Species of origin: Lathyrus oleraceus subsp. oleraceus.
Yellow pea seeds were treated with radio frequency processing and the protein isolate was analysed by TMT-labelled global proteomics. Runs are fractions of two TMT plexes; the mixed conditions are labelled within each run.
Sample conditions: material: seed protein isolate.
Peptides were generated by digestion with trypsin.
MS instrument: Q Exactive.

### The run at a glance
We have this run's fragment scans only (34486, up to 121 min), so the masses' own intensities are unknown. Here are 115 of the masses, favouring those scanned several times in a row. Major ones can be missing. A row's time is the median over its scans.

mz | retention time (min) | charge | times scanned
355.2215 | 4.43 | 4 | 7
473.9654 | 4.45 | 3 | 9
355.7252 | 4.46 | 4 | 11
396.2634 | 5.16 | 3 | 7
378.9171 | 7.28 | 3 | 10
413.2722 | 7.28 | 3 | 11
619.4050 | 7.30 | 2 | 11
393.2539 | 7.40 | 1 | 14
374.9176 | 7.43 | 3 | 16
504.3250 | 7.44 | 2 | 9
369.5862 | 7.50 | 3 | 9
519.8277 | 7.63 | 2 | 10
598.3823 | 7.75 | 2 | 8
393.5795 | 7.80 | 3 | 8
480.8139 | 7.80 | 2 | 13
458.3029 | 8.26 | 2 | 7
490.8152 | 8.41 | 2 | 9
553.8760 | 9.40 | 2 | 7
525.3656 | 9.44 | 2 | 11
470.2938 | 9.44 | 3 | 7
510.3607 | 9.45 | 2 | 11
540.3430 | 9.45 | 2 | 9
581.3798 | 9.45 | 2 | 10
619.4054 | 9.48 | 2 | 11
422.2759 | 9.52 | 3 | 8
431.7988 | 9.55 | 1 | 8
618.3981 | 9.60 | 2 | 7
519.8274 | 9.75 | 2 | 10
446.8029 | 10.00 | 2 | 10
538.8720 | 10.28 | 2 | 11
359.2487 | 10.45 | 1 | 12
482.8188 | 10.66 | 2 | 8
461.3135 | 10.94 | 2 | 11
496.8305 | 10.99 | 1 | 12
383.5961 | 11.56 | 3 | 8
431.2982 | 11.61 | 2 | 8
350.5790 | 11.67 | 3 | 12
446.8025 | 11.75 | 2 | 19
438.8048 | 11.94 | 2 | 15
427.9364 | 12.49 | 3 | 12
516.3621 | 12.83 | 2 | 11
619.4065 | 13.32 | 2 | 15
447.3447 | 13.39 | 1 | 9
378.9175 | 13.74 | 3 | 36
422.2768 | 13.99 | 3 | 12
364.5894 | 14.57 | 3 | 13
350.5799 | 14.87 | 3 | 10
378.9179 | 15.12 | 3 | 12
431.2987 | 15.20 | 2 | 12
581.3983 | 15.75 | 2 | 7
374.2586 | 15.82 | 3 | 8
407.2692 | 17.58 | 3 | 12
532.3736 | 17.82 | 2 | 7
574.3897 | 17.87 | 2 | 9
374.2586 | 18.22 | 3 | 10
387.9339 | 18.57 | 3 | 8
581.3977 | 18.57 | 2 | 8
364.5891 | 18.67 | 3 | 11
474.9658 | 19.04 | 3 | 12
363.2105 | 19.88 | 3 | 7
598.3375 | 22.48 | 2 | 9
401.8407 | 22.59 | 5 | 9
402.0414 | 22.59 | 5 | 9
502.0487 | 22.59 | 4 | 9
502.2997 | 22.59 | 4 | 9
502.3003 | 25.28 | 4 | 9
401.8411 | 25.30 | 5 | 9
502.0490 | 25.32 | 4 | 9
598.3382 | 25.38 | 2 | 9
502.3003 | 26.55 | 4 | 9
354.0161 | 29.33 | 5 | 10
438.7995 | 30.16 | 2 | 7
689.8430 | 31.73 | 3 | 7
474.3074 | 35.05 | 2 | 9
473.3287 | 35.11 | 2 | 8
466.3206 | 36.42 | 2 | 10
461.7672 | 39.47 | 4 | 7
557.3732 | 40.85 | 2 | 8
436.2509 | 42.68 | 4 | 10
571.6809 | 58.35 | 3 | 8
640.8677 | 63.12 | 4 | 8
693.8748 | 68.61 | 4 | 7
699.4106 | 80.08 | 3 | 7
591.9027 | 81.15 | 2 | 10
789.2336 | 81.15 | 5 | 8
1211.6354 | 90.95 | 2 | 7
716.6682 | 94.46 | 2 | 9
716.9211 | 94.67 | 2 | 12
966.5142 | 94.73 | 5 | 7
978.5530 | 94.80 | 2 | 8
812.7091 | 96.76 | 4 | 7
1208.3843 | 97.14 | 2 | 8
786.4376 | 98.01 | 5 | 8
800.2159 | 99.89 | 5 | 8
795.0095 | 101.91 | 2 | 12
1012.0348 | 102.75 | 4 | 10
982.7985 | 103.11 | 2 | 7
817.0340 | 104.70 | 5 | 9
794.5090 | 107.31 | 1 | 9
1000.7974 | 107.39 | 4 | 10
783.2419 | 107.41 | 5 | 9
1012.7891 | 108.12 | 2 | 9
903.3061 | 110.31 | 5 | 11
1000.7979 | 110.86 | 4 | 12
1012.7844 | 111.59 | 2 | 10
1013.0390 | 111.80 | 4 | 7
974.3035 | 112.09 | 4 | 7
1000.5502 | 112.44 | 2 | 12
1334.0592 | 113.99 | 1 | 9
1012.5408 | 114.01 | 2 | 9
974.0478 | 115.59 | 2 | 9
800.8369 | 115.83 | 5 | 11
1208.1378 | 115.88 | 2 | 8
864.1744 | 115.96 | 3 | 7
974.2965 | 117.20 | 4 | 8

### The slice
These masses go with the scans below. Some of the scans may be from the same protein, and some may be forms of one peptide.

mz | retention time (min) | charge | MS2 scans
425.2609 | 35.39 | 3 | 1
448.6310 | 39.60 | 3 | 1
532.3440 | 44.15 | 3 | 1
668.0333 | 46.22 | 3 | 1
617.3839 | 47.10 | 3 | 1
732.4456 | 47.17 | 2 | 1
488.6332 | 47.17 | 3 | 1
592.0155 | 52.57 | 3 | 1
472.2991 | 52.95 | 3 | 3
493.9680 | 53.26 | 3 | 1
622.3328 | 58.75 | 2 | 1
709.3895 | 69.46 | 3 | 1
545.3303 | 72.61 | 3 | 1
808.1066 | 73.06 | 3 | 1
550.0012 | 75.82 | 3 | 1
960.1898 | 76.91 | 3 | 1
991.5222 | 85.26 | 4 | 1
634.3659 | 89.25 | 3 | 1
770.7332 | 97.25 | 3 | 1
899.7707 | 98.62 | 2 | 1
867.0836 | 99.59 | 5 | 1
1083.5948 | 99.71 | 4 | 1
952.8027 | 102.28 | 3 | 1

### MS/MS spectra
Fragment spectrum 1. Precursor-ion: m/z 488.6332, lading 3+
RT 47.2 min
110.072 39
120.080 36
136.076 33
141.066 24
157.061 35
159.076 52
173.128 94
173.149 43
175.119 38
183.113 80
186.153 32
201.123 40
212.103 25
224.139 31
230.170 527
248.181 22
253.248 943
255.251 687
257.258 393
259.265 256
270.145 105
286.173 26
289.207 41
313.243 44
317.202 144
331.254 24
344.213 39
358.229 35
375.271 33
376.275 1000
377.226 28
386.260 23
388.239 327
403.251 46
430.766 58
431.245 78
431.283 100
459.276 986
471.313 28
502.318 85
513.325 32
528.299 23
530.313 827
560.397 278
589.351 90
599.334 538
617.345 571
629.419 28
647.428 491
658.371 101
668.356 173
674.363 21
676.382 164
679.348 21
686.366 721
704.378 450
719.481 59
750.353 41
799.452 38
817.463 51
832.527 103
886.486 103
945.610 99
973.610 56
Potential peptides:
  (+229.16)-SAAASSLSALK(+229.16), confident
Source protein: ATP citrate synthase (KIW84_014433, A0A9D5BMQ5)
Peaks accounted for: 141.066 (internal-AS-H2O); 159.076 (internal-AS); 173.128 (internal-SL-CO); 183.113 (internal-SL-H2O); 201.123 (internal-SL); 230.170 (cleaved tag); 289.207 (a1); 317.202 (b1); 376.275 (y1); 388.239 (b2); 431.283 (a3); 459.276 (b3); 502.318 (a4); 530.313 (b4); 560.397 (y3); 589.351 (a5); 599.334 (b5-H2O); 617.345 (b5); 629.419 (y4-H2O); 647.428 (y4); 676.382 (a6); 686.366 (b6-H2O); 704.378 (b6); 799.452 (b7-H2O); 817.463 (b7); 886.486 (b8-H2O)

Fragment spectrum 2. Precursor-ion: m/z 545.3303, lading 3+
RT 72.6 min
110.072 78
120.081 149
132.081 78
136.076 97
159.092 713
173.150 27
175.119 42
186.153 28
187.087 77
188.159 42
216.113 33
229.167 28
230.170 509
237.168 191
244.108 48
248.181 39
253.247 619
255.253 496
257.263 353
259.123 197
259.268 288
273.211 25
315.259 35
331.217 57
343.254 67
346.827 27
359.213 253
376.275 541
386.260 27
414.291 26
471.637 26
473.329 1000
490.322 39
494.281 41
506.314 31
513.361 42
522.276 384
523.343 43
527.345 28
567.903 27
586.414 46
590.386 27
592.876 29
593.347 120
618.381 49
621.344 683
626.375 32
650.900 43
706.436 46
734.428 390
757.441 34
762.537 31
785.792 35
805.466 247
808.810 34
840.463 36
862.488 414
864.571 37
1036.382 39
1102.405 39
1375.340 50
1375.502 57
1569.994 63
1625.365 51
Potential peptides:
  (+229.16)-EYVIAGWLPK(+229.16), confident
Source protein: a variant or close relative of Glutathione S-transferase dhar2 (KIW84_066386, A0A9D5ADR7)
Peaks accounted for: 136.076 (imm. Y); 159.092 (imm. W); 216.113 (internal-GW-CO); 230.170 (cleaved tag); 237.168 (y2++); 244.108 (internal-GW); 331.217 (a1); 359.213 (b1); 376.275 (y1); 473.329 (y2); 494.281 (a2); 522.276 (b2); 586.414 (y3); 593.347 (a3); 621.344 (b3); 706.436 (a4); 734.428 (b4); 805.466 (b5); 862.488 (b6)

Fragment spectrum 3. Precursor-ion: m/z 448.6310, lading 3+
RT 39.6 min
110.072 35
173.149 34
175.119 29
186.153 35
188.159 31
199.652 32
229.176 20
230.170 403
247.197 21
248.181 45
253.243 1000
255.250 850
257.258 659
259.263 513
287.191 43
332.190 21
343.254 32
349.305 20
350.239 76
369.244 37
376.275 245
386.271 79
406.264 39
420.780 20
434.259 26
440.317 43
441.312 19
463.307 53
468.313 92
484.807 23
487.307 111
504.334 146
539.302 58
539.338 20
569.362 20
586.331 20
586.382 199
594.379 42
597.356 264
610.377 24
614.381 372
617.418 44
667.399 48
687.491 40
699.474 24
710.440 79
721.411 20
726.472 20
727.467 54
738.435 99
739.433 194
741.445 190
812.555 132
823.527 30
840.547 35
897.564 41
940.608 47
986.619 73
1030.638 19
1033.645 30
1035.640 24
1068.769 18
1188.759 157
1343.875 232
Potential peptides:
  (+229.16)-RVELLQK(+229.16), confident
Source protein: ATP citrate synthase (KIW84_014433, A0A9D5BMQ5)
Peaks accounted for: 230.170 (cleaved tag); 376.275 (y1); 386.271 (b1); 420.780 (b5++); 468.313 (b2-NH3); 484.807 (b6++); 487.307 (y2-NH3); 504.334 (y2); 586.382 (a3); 597.356 (b3-NH3); 614.381 (b3); 617.418 (y3); 699.474 (a4); 710.440 (b4-NH3); 727.467 (b4); 812.555 (a5); 823.527 (b5-NH3); 840.547 (b5); 940.608 (y6-H2O); 1343.875 (prec)

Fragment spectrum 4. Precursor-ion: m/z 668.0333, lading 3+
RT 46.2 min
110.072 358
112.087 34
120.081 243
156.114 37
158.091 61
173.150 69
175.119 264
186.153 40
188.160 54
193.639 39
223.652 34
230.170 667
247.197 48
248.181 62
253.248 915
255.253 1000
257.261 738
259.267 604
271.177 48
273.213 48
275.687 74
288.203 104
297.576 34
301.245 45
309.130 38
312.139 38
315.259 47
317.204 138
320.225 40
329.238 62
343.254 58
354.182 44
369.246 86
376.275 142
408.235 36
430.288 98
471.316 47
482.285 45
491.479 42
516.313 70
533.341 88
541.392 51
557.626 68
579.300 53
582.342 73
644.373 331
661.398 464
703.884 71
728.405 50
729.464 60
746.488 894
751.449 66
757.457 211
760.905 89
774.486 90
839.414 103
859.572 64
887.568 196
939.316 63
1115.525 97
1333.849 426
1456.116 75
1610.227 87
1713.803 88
Potential peptides:
  (+229.16)-RFQLLFENENGHIR, likely
Peaks accounted for: 110.072 (imm. H); 112.087 (imm. R-NH3); 120.081 (imm. F); 158.091 (y1-NH3); 175.119 (y1); 193.639 (b1++); 230.170 (cleaved tag); 271.177 (y2-NH3); 288.203 (y2); 309.130 (internal-NGH); 354.182 (y6-H2O++); 408.235 (y3-NH3); 482.285 (y4); 516.313 (b2-NH3); 533.341 (b2); 579.300 (y5-NH3); 582.342 (b7++); 644.373 (b3-NH3); 661.398 (b3); 703.884 (b9++); 746.488 (a4); 757.457 (b4-NH3); 760.905 (b10++); 774.486 (b4); 839.414 (y7); 859.572 (a5); 887.568 (b5); 1115.525 (y9)

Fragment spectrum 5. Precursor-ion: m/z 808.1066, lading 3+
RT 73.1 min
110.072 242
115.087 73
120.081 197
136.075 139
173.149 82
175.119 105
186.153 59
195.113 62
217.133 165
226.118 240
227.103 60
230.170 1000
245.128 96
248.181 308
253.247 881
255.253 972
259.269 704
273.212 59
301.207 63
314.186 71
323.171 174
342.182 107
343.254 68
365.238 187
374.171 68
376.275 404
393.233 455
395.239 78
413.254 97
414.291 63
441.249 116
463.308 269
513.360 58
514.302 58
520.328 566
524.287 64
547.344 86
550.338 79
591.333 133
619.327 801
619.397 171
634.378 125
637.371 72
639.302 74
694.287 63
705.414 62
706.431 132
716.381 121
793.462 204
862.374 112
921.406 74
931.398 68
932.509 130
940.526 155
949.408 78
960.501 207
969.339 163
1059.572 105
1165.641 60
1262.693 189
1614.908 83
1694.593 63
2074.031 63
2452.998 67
Potential peptides:
  (+229.16)-YPEPPFVTPPQFSSVGSK(+229.16), confident
Source protein: Glutathione S-transferase dhar2 (KIW84_066386, A0A9D5ADR7)
Peaks accounted for: 120.081 (imm. F); 136.075 (imm. Y); 230.170 (cleaved tag); 323.171 (internal-PPQ); 342.182 (internal-PPF); 365.238 (a1); 376.275 (y1); 393.233 (b1); 441.249 (internal-PPFV); 463.308 (y2); 520.328 (y3); 591.333 (a3); 619.327 (b3); 619.397 (y4); 706.431 (y5); 716.381 (b4); 793.462 (y6); 932.509 (a6); 940.526 (y7); 960.501 (b6); 1059.572 (b7); 1165.641 (y9); 1262.693 (y10)

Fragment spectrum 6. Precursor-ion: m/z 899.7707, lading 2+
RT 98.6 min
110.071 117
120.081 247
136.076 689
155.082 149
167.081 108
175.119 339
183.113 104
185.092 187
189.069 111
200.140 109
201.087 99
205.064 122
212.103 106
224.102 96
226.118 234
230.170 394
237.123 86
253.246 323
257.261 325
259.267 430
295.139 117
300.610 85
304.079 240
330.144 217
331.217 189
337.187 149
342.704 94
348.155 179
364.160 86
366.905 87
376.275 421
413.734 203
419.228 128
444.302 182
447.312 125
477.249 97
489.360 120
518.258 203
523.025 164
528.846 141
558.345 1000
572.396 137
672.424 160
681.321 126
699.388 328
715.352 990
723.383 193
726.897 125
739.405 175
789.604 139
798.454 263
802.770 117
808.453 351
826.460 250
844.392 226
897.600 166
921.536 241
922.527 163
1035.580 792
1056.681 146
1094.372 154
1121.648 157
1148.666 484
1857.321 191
Potential peptides: not identified

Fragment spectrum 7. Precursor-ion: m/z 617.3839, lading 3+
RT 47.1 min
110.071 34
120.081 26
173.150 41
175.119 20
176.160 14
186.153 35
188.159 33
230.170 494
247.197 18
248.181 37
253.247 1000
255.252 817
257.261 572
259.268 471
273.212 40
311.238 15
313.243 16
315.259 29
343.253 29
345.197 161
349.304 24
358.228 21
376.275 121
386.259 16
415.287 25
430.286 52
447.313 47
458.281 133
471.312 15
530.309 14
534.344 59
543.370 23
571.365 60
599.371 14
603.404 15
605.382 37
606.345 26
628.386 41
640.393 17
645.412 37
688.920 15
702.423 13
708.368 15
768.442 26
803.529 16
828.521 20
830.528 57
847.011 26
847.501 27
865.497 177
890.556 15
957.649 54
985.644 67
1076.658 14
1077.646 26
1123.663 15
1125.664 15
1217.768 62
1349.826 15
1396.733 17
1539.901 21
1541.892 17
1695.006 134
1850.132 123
Potential peptides:
  (+229.16)-DLIGK(+229.16)PYASAK(+229.16), confident
Source protein: Heat shock 70 kDa protein 17 (KIW84_053146, A0A9D4WS67)
Peaks accounted for: 230.170 (cleaved tag); 345.197 (b1); 376.275 (y1); 430.286 (a2); 447.313 (y2); 458.281 (b2); 534.344 (y3); 543.370 (a3); 571.365 (b3); 605.382 (y4); 628.386 (b4); 640.393 (y8++); 702.423 (b9++); 768.442 (y5); 865.497 (y6); 957.649 (a5); 985.644 (b5); 1850.132 (prec)

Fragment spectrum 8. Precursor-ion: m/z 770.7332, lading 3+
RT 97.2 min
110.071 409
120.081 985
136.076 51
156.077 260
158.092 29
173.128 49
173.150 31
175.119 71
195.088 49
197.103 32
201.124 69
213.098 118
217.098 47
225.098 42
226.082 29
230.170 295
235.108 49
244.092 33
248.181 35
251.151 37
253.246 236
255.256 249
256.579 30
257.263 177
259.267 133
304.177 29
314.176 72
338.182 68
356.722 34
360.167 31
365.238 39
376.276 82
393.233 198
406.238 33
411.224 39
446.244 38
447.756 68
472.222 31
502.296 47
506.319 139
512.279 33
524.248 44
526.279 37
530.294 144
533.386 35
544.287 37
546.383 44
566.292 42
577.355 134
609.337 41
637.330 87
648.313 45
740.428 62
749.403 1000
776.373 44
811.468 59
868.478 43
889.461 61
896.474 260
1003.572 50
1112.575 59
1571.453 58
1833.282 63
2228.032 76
Potential peptides:
  (+229.16)-YLAGDFFSLADLSHLAFGH, confident
Source protein: glutathione transferase (KIW84_055426, A0A9D5AFS8)
Peaks accounted for: 110.071 (imm. H); 120.081 (imm. F); 136.076 (imm. Y); 156.077 (y1); 173.128 (internal-SL-CO); 195.088 (y2-H2O); 197.103 (internal-SH-CO); 201.124 (internal-SL); 213.098 (y2); 217.098 (internal-FS-H2O); 225.098 (internal-SH); 230.170 (cleaved tag); 235.108 (internal-FS); 244.092 (internal-AGD); 251.151 (internal-HL); 338.182 (internal-LSH); 360.167 (y3); 365.238 (a1); 393.233 (b1); 506.319 (b2); 544.287 (y5); 577.355 (b3); 749.403 (b5); 868.478 (a6); 896.474 (b6); 1112.575 (b8-H2O)

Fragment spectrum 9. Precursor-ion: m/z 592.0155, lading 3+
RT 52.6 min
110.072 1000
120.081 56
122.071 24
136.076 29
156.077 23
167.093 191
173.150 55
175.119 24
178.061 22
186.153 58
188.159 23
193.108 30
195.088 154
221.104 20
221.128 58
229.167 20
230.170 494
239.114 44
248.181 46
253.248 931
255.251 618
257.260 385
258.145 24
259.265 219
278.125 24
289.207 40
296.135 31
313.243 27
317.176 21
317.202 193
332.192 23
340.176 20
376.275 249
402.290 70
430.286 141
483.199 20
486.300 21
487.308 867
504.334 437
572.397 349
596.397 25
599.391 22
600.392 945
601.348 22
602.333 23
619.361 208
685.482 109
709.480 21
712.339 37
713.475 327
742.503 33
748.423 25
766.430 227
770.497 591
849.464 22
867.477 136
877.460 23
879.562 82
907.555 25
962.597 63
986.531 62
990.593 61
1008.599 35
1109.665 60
Potential peptides:
  (+229.16)-SIGLIGHTFDQK(+229.16), confident
Source protein: ATP citrate synthase (KIW84_014433, A0A9D5BMQ5)
Peaks accounted for: 110.072 (imm. H); 120.081 (imm. F); 167.093 (internal-GH-CO); 195.088 (internal-GH); 221.104 (internal-HT-H2O); 230.170 (cleaved tag); 239.114 (internal-HT); 278.125 (internal-GHT-H2O); 289.207 (a1); 296.135 (internal-GHT); 317.202 (b1); 376.275 (y1); 402.290 (a2); 430.286 (b2); 487.308 (b3); 504.334 (y2); 572.397 (a4); 600.392 (b4); 601.348 (y3-H2O); 602.333 (y3-NH3); 619.361 (y3); 685.482 (a5); 713.475 (b5); 742.503 (a6); 748.423 (y4-H2O); 766.430 (y4); 770.497 (b6); 849.464 (y5-H2O); 867.477 (y5); 879.562 (a7); 907.555 (b7); 986.531 (y6-H2O); 990.593 (b8-H2O); 1008.599 (b8)

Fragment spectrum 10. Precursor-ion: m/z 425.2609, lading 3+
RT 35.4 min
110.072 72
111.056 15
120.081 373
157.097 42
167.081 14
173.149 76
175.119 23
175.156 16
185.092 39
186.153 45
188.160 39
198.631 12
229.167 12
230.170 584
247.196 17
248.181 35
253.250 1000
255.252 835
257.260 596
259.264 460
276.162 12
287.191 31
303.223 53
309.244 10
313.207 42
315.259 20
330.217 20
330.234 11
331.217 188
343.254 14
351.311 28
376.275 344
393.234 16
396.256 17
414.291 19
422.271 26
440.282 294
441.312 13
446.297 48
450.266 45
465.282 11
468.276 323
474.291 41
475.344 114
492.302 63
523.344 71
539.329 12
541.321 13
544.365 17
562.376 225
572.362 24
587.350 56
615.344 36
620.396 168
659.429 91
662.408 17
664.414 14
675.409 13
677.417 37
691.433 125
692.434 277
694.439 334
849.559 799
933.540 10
Potential peptides:
  (+229.16)-THFPSVK(+229.16), confident
Source protein: ATP citrate synthase (KIW84_014433, A0A9D5BMQ5)
Peaks accounted for: 110.072 (imm. H); 120.081 (imm. F); 230.170 (cleaved tag); 303.223 (a1); 330.217 (y4++); 331.217 (b1); 376.275 (y1); 440.282 (a2); 450.266 (b2-H2O); 468.276 (b2); 475.344 (y2); 544.365 (y3-H2O); 562.376 (y3); 587.350 (a3); 615.344 (b3); 659.429 (y4)

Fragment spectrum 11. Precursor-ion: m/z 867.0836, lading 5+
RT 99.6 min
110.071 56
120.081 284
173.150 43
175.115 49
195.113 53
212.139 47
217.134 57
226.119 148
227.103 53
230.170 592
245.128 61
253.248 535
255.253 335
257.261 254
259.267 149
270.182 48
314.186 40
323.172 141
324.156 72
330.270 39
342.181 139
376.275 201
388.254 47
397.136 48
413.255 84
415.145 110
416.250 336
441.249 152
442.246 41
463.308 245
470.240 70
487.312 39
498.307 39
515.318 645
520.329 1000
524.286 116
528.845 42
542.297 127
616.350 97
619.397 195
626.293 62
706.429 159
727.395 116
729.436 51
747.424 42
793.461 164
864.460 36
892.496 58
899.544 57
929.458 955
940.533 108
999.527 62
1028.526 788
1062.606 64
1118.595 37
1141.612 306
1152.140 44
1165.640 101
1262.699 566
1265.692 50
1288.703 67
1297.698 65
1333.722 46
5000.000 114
Relative to scan 5, this peptide measures about 1909.08 Da heavier. The peaks in common include that scan's y2, y3, y4, y5, y6, y7, y9 and y10.
Potential peptides:
  (+229.16)-WVPDSDVIVGLLEEK(+229.16)YPEPPFVTPPQFSSVGSK(+229.16), probable
Source protein: Glutathione S-transferase dhar2 (KIW84_066386, A0A9D5ADR7)
Peaks accounted for: 120.081 (imm. F); 195.113 (internal-PP); 217.134 (internal-PF-CO); 226.119 (internal-PQ); 227.103 (internal-PE); 230.170 (cleaved tag); 245.128 (internal-PF); 270.182 (internal-IVG); 323.172 (internal-PPQ); 324.156 (internal-PEP); 342.181 (internal-PPF); 376.275 (y1); 388.254 (a1); 415.145 (internal-PDSD); 416.250 (b1); 441.249 (internal-PPFV); 463.308 (y2); 470.240 (internal-PPQF); 515.318 (b2); 520.329 (y3); 542.297 (internal-PPFVT); 616.350 (internal-EEK(+229.16)); 619.397 (y4); 706.429 (y5); 727.395 (b4); 729.436 (internal-LEEK(+229.16)); 747.424 (internal-EK(+229.16)YP); 793.461 (y6); 929.458 (b6); 940.533 (y7); 1028.526 (b7); 1141.612 (b8); 1165.640 (y9); 1262.699 (y10); 1297.698 (b10)

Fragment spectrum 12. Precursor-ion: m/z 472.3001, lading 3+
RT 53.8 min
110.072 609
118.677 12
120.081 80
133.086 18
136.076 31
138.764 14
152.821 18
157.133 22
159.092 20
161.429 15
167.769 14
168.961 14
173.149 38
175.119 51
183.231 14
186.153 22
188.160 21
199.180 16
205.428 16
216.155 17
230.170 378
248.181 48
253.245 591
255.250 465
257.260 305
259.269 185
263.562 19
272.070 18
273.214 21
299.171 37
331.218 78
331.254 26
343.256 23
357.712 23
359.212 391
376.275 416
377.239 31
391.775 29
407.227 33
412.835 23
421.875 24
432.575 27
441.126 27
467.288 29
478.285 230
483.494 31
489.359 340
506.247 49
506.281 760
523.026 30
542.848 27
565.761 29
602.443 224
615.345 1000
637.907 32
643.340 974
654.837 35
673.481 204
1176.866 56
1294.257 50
Potential peptides:
  (+229.16)-EFHVALLK(+229.16), confident
Source protein: UDP-glucose:glycoprotein glucosyltransferase (KIW84_015835, A0A9D5H185)
Peaks accounted for: 110.072 (imm. H); 120.081 (imm. F); 230.170 (cleaved tag); 331.218 (a1); 359.212 (b1); 376.275 (y1); 407.227 (b5++); 478.285 (a2); 489.359 (y2); 506.281 (b2); 602.443 (y3); 615.345 (a3); 643.340 (b3); 673.481 (y4)

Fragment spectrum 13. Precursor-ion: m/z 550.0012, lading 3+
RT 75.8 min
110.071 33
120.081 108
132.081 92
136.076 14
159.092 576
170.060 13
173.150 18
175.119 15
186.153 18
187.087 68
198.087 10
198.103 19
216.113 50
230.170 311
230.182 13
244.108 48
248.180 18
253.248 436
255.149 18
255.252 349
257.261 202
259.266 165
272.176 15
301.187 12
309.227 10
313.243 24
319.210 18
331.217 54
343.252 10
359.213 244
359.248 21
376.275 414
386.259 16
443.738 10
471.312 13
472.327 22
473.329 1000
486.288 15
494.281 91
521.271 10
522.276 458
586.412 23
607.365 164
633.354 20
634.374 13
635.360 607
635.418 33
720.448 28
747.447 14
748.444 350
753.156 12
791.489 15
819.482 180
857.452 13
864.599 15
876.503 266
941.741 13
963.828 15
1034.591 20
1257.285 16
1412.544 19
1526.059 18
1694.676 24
Potential peptides:
  (+229.16)-EYIIAGWLPK(+229.16), confident
Source protein: Glutathione S-transferase dhar2 (KIW84_066386, A0A9D5ADR7)
Peaks accounted for: 136.076 (imm. Y); 159.092 (imm. W); 216.113 (internal-GW-CO); 230.170 (cleaved tag); 244.108 (internal-GW); 331.217 (a1); 359.213 (b1); 359.248 (y1-NH3); 376.275 (y1); 473.329 (y2); 494.281 (a2); 522.276 (b2); 586.412 (y3); 607.365 (a3); 635.360 (b3); 720.448 (a4); 748.444 (b4); 791.489 (a5); 819.482 (b5); 876.503 (b6)

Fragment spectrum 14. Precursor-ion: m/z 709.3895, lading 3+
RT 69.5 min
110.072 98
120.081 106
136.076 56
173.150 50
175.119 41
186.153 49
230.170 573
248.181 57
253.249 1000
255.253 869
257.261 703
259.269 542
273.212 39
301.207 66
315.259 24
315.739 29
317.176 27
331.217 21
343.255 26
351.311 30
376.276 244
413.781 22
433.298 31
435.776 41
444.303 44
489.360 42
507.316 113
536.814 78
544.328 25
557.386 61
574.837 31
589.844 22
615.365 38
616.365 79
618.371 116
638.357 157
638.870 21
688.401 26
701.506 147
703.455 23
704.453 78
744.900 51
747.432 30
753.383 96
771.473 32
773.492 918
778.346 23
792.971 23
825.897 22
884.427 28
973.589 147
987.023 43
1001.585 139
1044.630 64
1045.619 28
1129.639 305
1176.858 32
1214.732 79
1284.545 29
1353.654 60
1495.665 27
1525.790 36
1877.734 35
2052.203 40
Potential peptides:
  (+229.16)-AK(+229.16)DPMAGIMDMMK(+229.16), confident
Source protein: Calcyclin-binding protein (KIW84_073338, A0A9D4ZX73)
Peaks accounted for: 230.170 (cleaved tag); 273.212 (a1); 301.207 (b1); 376.276 (y1); 435.776 (b4++); 507.316 (y2); 536.814 (b6++); 638.357 (y3); 744.900 (b10++); 753.383 (y4); 773.492 (b3); 884.427 (y5); 973.589 (a5); 1001.585 (b5); 1129.639 (b7); 1353.654 (y10)

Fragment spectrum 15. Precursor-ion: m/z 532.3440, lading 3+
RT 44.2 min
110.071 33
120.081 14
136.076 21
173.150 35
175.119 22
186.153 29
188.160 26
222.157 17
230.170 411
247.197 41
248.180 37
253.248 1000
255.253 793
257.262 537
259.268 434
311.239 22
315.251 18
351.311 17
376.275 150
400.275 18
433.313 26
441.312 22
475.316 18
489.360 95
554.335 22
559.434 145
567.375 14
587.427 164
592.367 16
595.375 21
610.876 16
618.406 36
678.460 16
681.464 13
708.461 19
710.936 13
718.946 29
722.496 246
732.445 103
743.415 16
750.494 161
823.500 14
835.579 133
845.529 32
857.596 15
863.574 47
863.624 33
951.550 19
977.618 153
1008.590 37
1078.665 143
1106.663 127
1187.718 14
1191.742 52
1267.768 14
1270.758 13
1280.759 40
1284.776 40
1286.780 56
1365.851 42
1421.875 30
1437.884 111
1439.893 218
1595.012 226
Potential peptides:
  (+229.16)-K(+229.16)YINELK(+229.16), confident
Source protein: Heat shock 70 kDa protein 17 (KIW84_053146, A0A9D4WS67)
Peaks accounted for: 136.076 (imm. Y); 230.170 (cleaved tag); 376.275 (y1); 489.360 (y2); 559.434 (a1); 587.427 (b1); 618.406 (y3); 722.496 (a2); 732.445 (y4); 750.494 (b2); 835.579 (a3); 845.529 (y5); 863.574 (b3); 977.618 (b4); 1008.590 (y6); 1078.665 (a5); 1106.663 (b5); 1595.012 (prec)

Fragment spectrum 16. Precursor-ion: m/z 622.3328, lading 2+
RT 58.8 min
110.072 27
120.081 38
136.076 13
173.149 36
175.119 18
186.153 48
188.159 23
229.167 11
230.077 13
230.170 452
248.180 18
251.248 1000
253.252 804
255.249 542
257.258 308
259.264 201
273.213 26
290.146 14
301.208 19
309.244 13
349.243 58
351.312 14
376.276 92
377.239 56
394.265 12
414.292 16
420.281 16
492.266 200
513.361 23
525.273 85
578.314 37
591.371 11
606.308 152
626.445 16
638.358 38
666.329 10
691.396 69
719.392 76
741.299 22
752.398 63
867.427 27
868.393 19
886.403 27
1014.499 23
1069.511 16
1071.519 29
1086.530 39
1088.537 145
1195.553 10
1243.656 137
Potential peptides:
  [+229.1629]-GGFDLC[+45.9877]K[+229.1629], probable
Source protein: ATP-dependent 6-phosphofructokinase (PFK, A0A9D5AMG6)
Peaks accounted for: 120.081 (imm. F); 230.170 (cleaved tag); 376.276 (y1); 525.273 (y2); 578.314 (a4); 606.308 (b4); 638.358 (y3); 691.396 (a5); 719.392 (b5); 868.393 (b6); 1243.656 (prec)

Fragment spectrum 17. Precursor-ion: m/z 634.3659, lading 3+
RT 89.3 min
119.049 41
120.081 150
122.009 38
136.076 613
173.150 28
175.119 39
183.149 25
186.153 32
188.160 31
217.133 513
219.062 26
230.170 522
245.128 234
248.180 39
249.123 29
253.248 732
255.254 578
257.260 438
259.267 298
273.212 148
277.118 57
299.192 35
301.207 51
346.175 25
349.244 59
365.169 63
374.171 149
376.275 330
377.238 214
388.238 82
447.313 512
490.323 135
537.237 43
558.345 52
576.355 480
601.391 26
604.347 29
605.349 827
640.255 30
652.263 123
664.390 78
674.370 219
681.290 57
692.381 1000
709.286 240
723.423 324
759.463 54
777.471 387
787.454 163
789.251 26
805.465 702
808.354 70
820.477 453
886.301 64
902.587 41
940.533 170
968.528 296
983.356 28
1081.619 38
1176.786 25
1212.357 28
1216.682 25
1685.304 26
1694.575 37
Potential peptides:
  (+229.16)-FLDSLYLPFEAK(+229.16), confident
Source protein: Heat shock 70 kDa protein 17 (KIW84_053146, A0A9D4WS67)
Peaks accounted for: 120.081 (imm. F); 136.076 (imm. Y); 217.133 (internal-PF-CO); 230.170 (cleaved tag); 245.128 (internal-PF); 249.123 (internal-FE-CO); 277.118 (internal-FE); 349.244 (a1); 374.171 (internal-PFE); 376.275 (y1); 377.238 (b1); 447.313 (y2); 490.323 (b2); 558.345 (y3-H2O); 576.355 (y3); 605.349 (b3); 664.390 (a4); 674.370 (b4-H2O); 692.381 (b4); 723.423 (y4); 777.471 (a5); 787.454 (b5-H2O); 805.465 (b5); 820.477 (y5); 940.533 (a6); 968.528 (b6); 1081.619 (b7)

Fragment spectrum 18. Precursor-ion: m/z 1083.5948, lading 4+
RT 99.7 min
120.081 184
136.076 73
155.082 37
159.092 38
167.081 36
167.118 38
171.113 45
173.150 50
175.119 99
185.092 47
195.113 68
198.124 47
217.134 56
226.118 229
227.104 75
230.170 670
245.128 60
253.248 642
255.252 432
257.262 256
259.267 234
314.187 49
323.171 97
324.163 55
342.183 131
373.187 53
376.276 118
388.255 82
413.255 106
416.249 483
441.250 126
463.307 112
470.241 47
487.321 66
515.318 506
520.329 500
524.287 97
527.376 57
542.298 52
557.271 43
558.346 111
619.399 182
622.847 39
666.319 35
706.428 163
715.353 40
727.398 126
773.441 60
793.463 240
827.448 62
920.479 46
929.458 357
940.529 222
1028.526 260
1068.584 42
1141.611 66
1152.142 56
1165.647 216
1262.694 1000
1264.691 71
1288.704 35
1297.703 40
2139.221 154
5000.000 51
The same neutral mass as scan 11, in a different charge state and at about the same time. Recurring here: scan 11's y2, y3, y4, y5, y6, y7, y9 and y10.
Potential peptides:
  (+229.16)-WVPDSDVIVGLLEEK(+229.16)YPEPPFVTPPQFSSVGSK(+229.16), confident
Source protein: Glutathione S-transferase dhar2 (KIW84_066386, A0A9D5ADR7)
Peaks accounted for: 120.081 (imm. F); 136.076 (imm. Y); 159.092 (imm. W); 167.118 (internal-PP-CO); 171.113 (internal-GL); 195.113 (internal-PP); 198.124 (internal-PQ-CO); 217.134 (internal-PF-CO); 226.118 (internal-PQ); 227.104 (internal-PE); 230.170 (cleaved tag); 245.128 (internal-PF); 323.171 (internal-PPQ); 342.183 (internal-PPF); 373.187 (internal-PQF); 376.276 (y1); 388.255 (a1); 416.249 (b1); 441.250 (internal-PPFV); 463.307 (y2); 470.241 (internal-PPQF); 487.321 (a2); 515.318 (b2); 520.329 (y3); 542.298 (internal-PPFVT); 557.271 (internal-PPQFS); 619.399 (y4); 622.847 (y10-H2O++); 706.428 (y5); 727.398 (b4); 793.463 (y6); 929.458 (b6); 940.529 (y7); 1028.526 (b7); 1068.584 (y8); 1141.611 (b8); 1165.647 (y9); 1262.694 (y10); 1264.691 (b18++); 1297.703 (b10); 2139.221 (b15)

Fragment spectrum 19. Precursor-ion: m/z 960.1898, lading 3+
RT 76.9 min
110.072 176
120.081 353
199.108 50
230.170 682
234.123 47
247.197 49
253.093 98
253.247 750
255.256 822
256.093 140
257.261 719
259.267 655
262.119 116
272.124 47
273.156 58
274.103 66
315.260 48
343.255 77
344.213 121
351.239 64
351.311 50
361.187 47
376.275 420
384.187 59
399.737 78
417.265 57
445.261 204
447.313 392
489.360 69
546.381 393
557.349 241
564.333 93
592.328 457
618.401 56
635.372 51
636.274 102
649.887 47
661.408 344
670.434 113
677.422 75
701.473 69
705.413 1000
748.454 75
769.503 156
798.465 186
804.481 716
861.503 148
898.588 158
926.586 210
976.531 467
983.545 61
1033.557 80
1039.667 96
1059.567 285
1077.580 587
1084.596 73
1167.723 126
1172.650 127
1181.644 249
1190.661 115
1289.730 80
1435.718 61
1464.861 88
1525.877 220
Potential peptides:
  (+229.16)-NTFLVGDTLVFNFPTGQHDVAK(+229.16), confident
Source protein: Phytocyanin domain-containing protein (KIW84_041309, A0A9D5ARE5)
Peaks accounted for: 110.072 (imm. H); 120.081 (imm. F); 199.108 (internal-PT); 230.170 (cleaved tag); 234.123 (internal-FN-CO); 253.093 (internal-HD); 256.093 (internal-GDT-H2O); 262.119 (internal-FN); 272.124 (internal-VGD); 274.103 (internal-GDT); 344.213 (b1); 361.187 (internal-VFN); 376.275 (y1); 384.187 (internal-PTGQ); 399.737 (y5++); 417.265 (a2); 445.261 (b2); 447.313 (y2); 546.381 (y3); 564.333 (a3); 592.328 (b3); 636.274 (internal-PTGQHD); 661.408 (y4); 677.422 (a4); 705.413 (b4); 798.465 (y5); 804.481 (b5); 861.503 (b6); 976.531 (b7); 983.545 (y7); 1059.567 (b8-H2O); 1077.580 (b8); 1084.596 (y8); 1172.650 (b9-H2O); 1181.644 (y9); 1190.661 (b9); 1289.730 (b10)

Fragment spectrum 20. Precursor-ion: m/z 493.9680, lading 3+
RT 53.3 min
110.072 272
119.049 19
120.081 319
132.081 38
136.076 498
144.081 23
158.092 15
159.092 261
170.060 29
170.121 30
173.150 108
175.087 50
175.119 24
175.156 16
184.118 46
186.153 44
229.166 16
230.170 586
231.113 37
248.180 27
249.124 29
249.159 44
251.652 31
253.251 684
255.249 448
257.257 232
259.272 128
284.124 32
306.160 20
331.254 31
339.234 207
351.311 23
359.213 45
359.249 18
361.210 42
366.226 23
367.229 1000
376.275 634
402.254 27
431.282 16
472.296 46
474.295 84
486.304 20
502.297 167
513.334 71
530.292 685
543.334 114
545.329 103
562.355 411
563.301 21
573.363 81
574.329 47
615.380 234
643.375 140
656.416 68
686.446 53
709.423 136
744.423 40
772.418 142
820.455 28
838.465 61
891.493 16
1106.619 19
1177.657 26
Potential peptides:
  (+229.16)-EIALHLASLGAR, probable
Source protein: Ketoreductase domain-containing protein (KIW84_032248, A0A9D4XY17)
Peaks accounted for: 110.072 (imm. H); 158.092 (y1-NH3); 175.119 (y1); 230.170 (cleaved tag); 359.213 (b1); 472.296 (b2); 543.334 (b3); 574.329 (y6); 656.416 (b4)
Probable co-eluting peptide: (+229.16)-HYIEFWK(+229.16), 3+, precursor 494.28. Ions: 376.275 (y1); 530.292 (b2); 562.355 (y2); 643.375 (b3); 709.423 (y3); 772.418 (b4); 838.465 (y4)

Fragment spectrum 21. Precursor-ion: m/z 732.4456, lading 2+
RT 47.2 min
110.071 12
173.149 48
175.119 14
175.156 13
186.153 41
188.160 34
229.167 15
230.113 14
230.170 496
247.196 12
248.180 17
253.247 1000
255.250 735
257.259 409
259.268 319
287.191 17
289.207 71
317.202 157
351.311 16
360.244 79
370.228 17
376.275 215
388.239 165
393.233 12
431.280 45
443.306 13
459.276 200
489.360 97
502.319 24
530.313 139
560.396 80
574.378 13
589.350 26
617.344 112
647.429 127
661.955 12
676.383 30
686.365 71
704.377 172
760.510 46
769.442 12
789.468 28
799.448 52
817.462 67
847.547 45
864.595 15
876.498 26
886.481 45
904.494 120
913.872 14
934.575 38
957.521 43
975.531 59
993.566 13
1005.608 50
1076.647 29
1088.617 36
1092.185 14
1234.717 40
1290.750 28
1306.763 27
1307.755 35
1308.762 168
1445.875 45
Same neutral mass as scan 1, at another charge and at about the same time. The peaks in common include scan 1's b3, b4, b5, b6, b7, y1, y3 and y4.
Potential peptides:
  (+229.16)-SAAASSLSALK(+229.16), confident
Source protein: ATP citrate synthase (KIW84_014433, A0A9D5BMQ5)
Peaks accounted for: 230.113 (internal-AAS); 230.170 (cleaved tag); 289.207 (a1); 317.202 (b1); 360.244 (a2); 370.228 (b2-H2O); 376.275 (y1); 388.239 (b2); 431.280 (a3); 459.276 (b3); 489.360 (y2); 502.319 (a4); 530.313 (b4); 560.396 (y3); 589.350 (a5); 617.344 (b5); 647.429 (y4); 676.383 (a6); 686.365 (b6-H2O); 704.377 (b6); 760.510 (y5); 789.468 (a7); 799.448 (b7-H2O); 817.462 (b7); 847.547 (y6); 876.498 (a8); 886.481 (b8-H2O); 904.494 (b8); 934.575 (y7); 957.521 (b9-H2O); 975.531 (b9); 1005.608 (y8); 1076.647 (y9); 1088.617 (b10)

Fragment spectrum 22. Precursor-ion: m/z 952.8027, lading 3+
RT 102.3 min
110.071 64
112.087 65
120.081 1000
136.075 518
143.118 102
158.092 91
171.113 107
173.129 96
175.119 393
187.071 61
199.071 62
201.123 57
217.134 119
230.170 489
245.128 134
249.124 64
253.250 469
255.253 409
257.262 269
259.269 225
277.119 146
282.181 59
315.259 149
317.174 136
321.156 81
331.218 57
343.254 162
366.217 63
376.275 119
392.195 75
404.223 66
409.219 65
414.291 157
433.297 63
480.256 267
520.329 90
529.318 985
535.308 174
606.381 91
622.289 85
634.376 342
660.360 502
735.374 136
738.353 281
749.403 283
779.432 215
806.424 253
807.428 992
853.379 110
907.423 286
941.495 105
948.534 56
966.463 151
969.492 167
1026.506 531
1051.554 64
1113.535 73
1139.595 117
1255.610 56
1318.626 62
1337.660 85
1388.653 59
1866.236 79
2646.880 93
Potential peptides:
  (+229.16)-TFGVN(+0.98)GYGIESLAGFFLDNGYTQR, confident
Source protein: 2-oxoadipate dioxygenase/decarboxylase (KIW84_023640, A0A9D5BBF7)
Peaks accounted for: 112.087 (imm. R-NH3); 120.081 (imm. F); 136.075 (imm. Y); 158.092 (y1-NH3); 175.119 (y1); 230.170 (cleaved tag); 331.218 (b1); 404.223 (y3); 535.308 (b3); 606.381 (a4); 622.289 (y10-NH3++); 634.376 (b4); 738.353 (y6); 749.403 (b5); 806.424 (b6); 853.379 (y7); 941.495 (a7); 966.463 (y8); 969.492 (b7); 1026.506 (b8); 1113.535 (y9); 1139.595 (b9); 1337.660 (b11-H2O); 1388.653 (y12)

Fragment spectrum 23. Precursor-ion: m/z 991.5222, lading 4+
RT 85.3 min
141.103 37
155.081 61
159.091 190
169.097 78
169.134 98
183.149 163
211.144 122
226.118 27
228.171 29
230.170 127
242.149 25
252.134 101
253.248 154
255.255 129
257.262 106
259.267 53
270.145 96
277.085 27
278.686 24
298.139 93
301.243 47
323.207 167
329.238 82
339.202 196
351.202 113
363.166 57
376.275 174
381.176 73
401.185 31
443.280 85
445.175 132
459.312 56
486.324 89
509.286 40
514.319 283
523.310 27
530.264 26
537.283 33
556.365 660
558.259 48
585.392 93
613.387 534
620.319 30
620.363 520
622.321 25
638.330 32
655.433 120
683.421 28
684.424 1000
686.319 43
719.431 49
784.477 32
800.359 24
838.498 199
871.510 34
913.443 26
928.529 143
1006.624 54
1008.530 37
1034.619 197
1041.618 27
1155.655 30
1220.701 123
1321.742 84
Potential peptides: unknown

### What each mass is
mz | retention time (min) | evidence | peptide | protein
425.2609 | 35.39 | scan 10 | (+229.16)-THFPSVK(+229.16) | ATP citrate synthase (A0A9D5BMQ5)
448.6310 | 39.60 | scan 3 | (+229.16)-RVELLQK(+229.16) | ATP citrate synthase (A0A9D5BMQ5)
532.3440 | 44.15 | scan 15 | (+229.16)-K(+229.16)YINELK(+229.16) | Heat shock 70 kDa protein 17 (A0A9D4WS67)
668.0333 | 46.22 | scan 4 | (+229.16)-RFQLLFENENGHIR (uncertain) | -
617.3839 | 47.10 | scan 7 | (+229.16)-DLIGK(+229.16)PYASAK(+229.16) | Heat shock 70 kDa protein 17 (A0A9D4WS67)
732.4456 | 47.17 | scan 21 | (+229.16)-SAAASSLSALK(+229.16) | ATP citrate synthase (A0A9D5BMQ5)
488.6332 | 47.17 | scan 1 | (+229.16)-SAAASSLSALK(+229.16) | ATP citrate synthase (A0A9D5BMQ5)
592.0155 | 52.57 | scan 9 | (+229.16)-SIGLIGHTFDQK(+229.16) | ATP citrate synthase (A0A9D5BMQ5)
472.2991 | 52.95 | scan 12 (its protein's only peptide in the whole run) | (+229.16)-EFHVALLK(+229.16) | UDP-glucose:glycoprotein glucosyltransferase (A0A9D5H185) (rests on one peptide)
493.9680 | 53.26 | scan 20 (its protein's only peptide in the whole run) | (+229.16)-EIALHLASLGAR | Ketoreductase domain-containing protein (A0A9D4XY17) (rests on one peptide)
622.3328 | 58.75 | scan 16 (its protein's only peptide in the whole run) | [+229.1629]-GGFDLC[+45.9877]K[+229.1629] | PFK (rests on one peptide)
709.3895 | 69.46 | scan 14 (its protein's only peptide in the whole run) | (+229.16)-AK(+229.16)DPMAGIMDMMK(+229.16) | Calcyclin-binding protein (A0A9D4ZX73) (rests on one peptide)
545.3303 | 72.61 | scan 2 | (+229.16)-EYVIAGWLPK(+229.16) | a variant or close relative of Glutathione S-transferase dhar2 (A0A9D5ADR7)
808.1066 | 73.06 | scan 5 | (+229.16)-YPEPPFVTPPQFSSVGSK(+229.16) | Glutathione S-transferase dhar2 (A0A9D5ADR7)
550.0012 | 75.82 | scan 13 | (+229.16)-EYIIAGWLPK(+229.16) | Glutathione S-transferase dhar2 (A0A9D5ADR7)
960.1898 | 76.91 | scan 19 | (+229.16)-NTFLVGDTLVFNFPTGQHDVAK(+229.16) | Phytocyanin domain-containing protein (A0A9D5ARE5)
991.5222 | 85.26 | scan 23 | not assigned | -
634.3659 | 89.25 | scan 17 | (+229.16)-FLDSLYLPFEAK(+229.16) | Heat shock 70 kDa protein 17 (A0A9D4WS67)
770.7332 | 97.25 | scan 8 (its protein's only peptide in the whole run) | (+229.16)-YLAGDFFSLADLSHLAFGH | glutathione transferase (A0A9D5AFS8) (rests on one peptide)
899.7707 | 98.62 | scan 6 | not assigned | -
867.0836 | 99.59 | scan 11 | (+229.16)-WVPDSDVIVGLLEEK(+229.16)YPEPPFVTPPQFSSVGSK(+229.16) | Glutathione S-transferase dhar2 (A0A9D5ADR7)
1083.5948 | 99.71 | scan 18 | (+229.16)-WVPDSDVIVGLLEEK(+229.16)YPEPPFVTPPQFSSVGSK(+229.16) | Glutathione S-transferase dhar2 (A0A9D5ADR7)
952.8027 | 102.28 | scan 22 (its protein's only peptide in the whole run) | (+229.16)-TFGVN(+0.98)GYGIESLAGFFLDNGYTQR | 2-oxoadipate dioxygenase/decarboxylase (A0A9D5BBF7) (rests on one peptide)

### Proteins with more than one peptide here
- Scans 1, 3, 9, 10 and 21: 4 peptides of ATP citrate synthase (KIW84_014433, A0A9D5BMQ5). These scans cover residues 90-100, 499-505, 509-515 and 579-590 of its 608 residues.
- Scans 2, 5, 11, 13 and 18: 4 peptides of Glutathione S-transferase dhar2 (KIW84_066386, A0A9D5ADR7) or of its close relatives.
- Scans 7, 15 and 17: 3 peptides of Heat shock 70 kDa protein 17 (KIW84_053146, A0A9D4WS67). These scans cover residues 96-106, 108-119 and 755-761 of its 894 residues.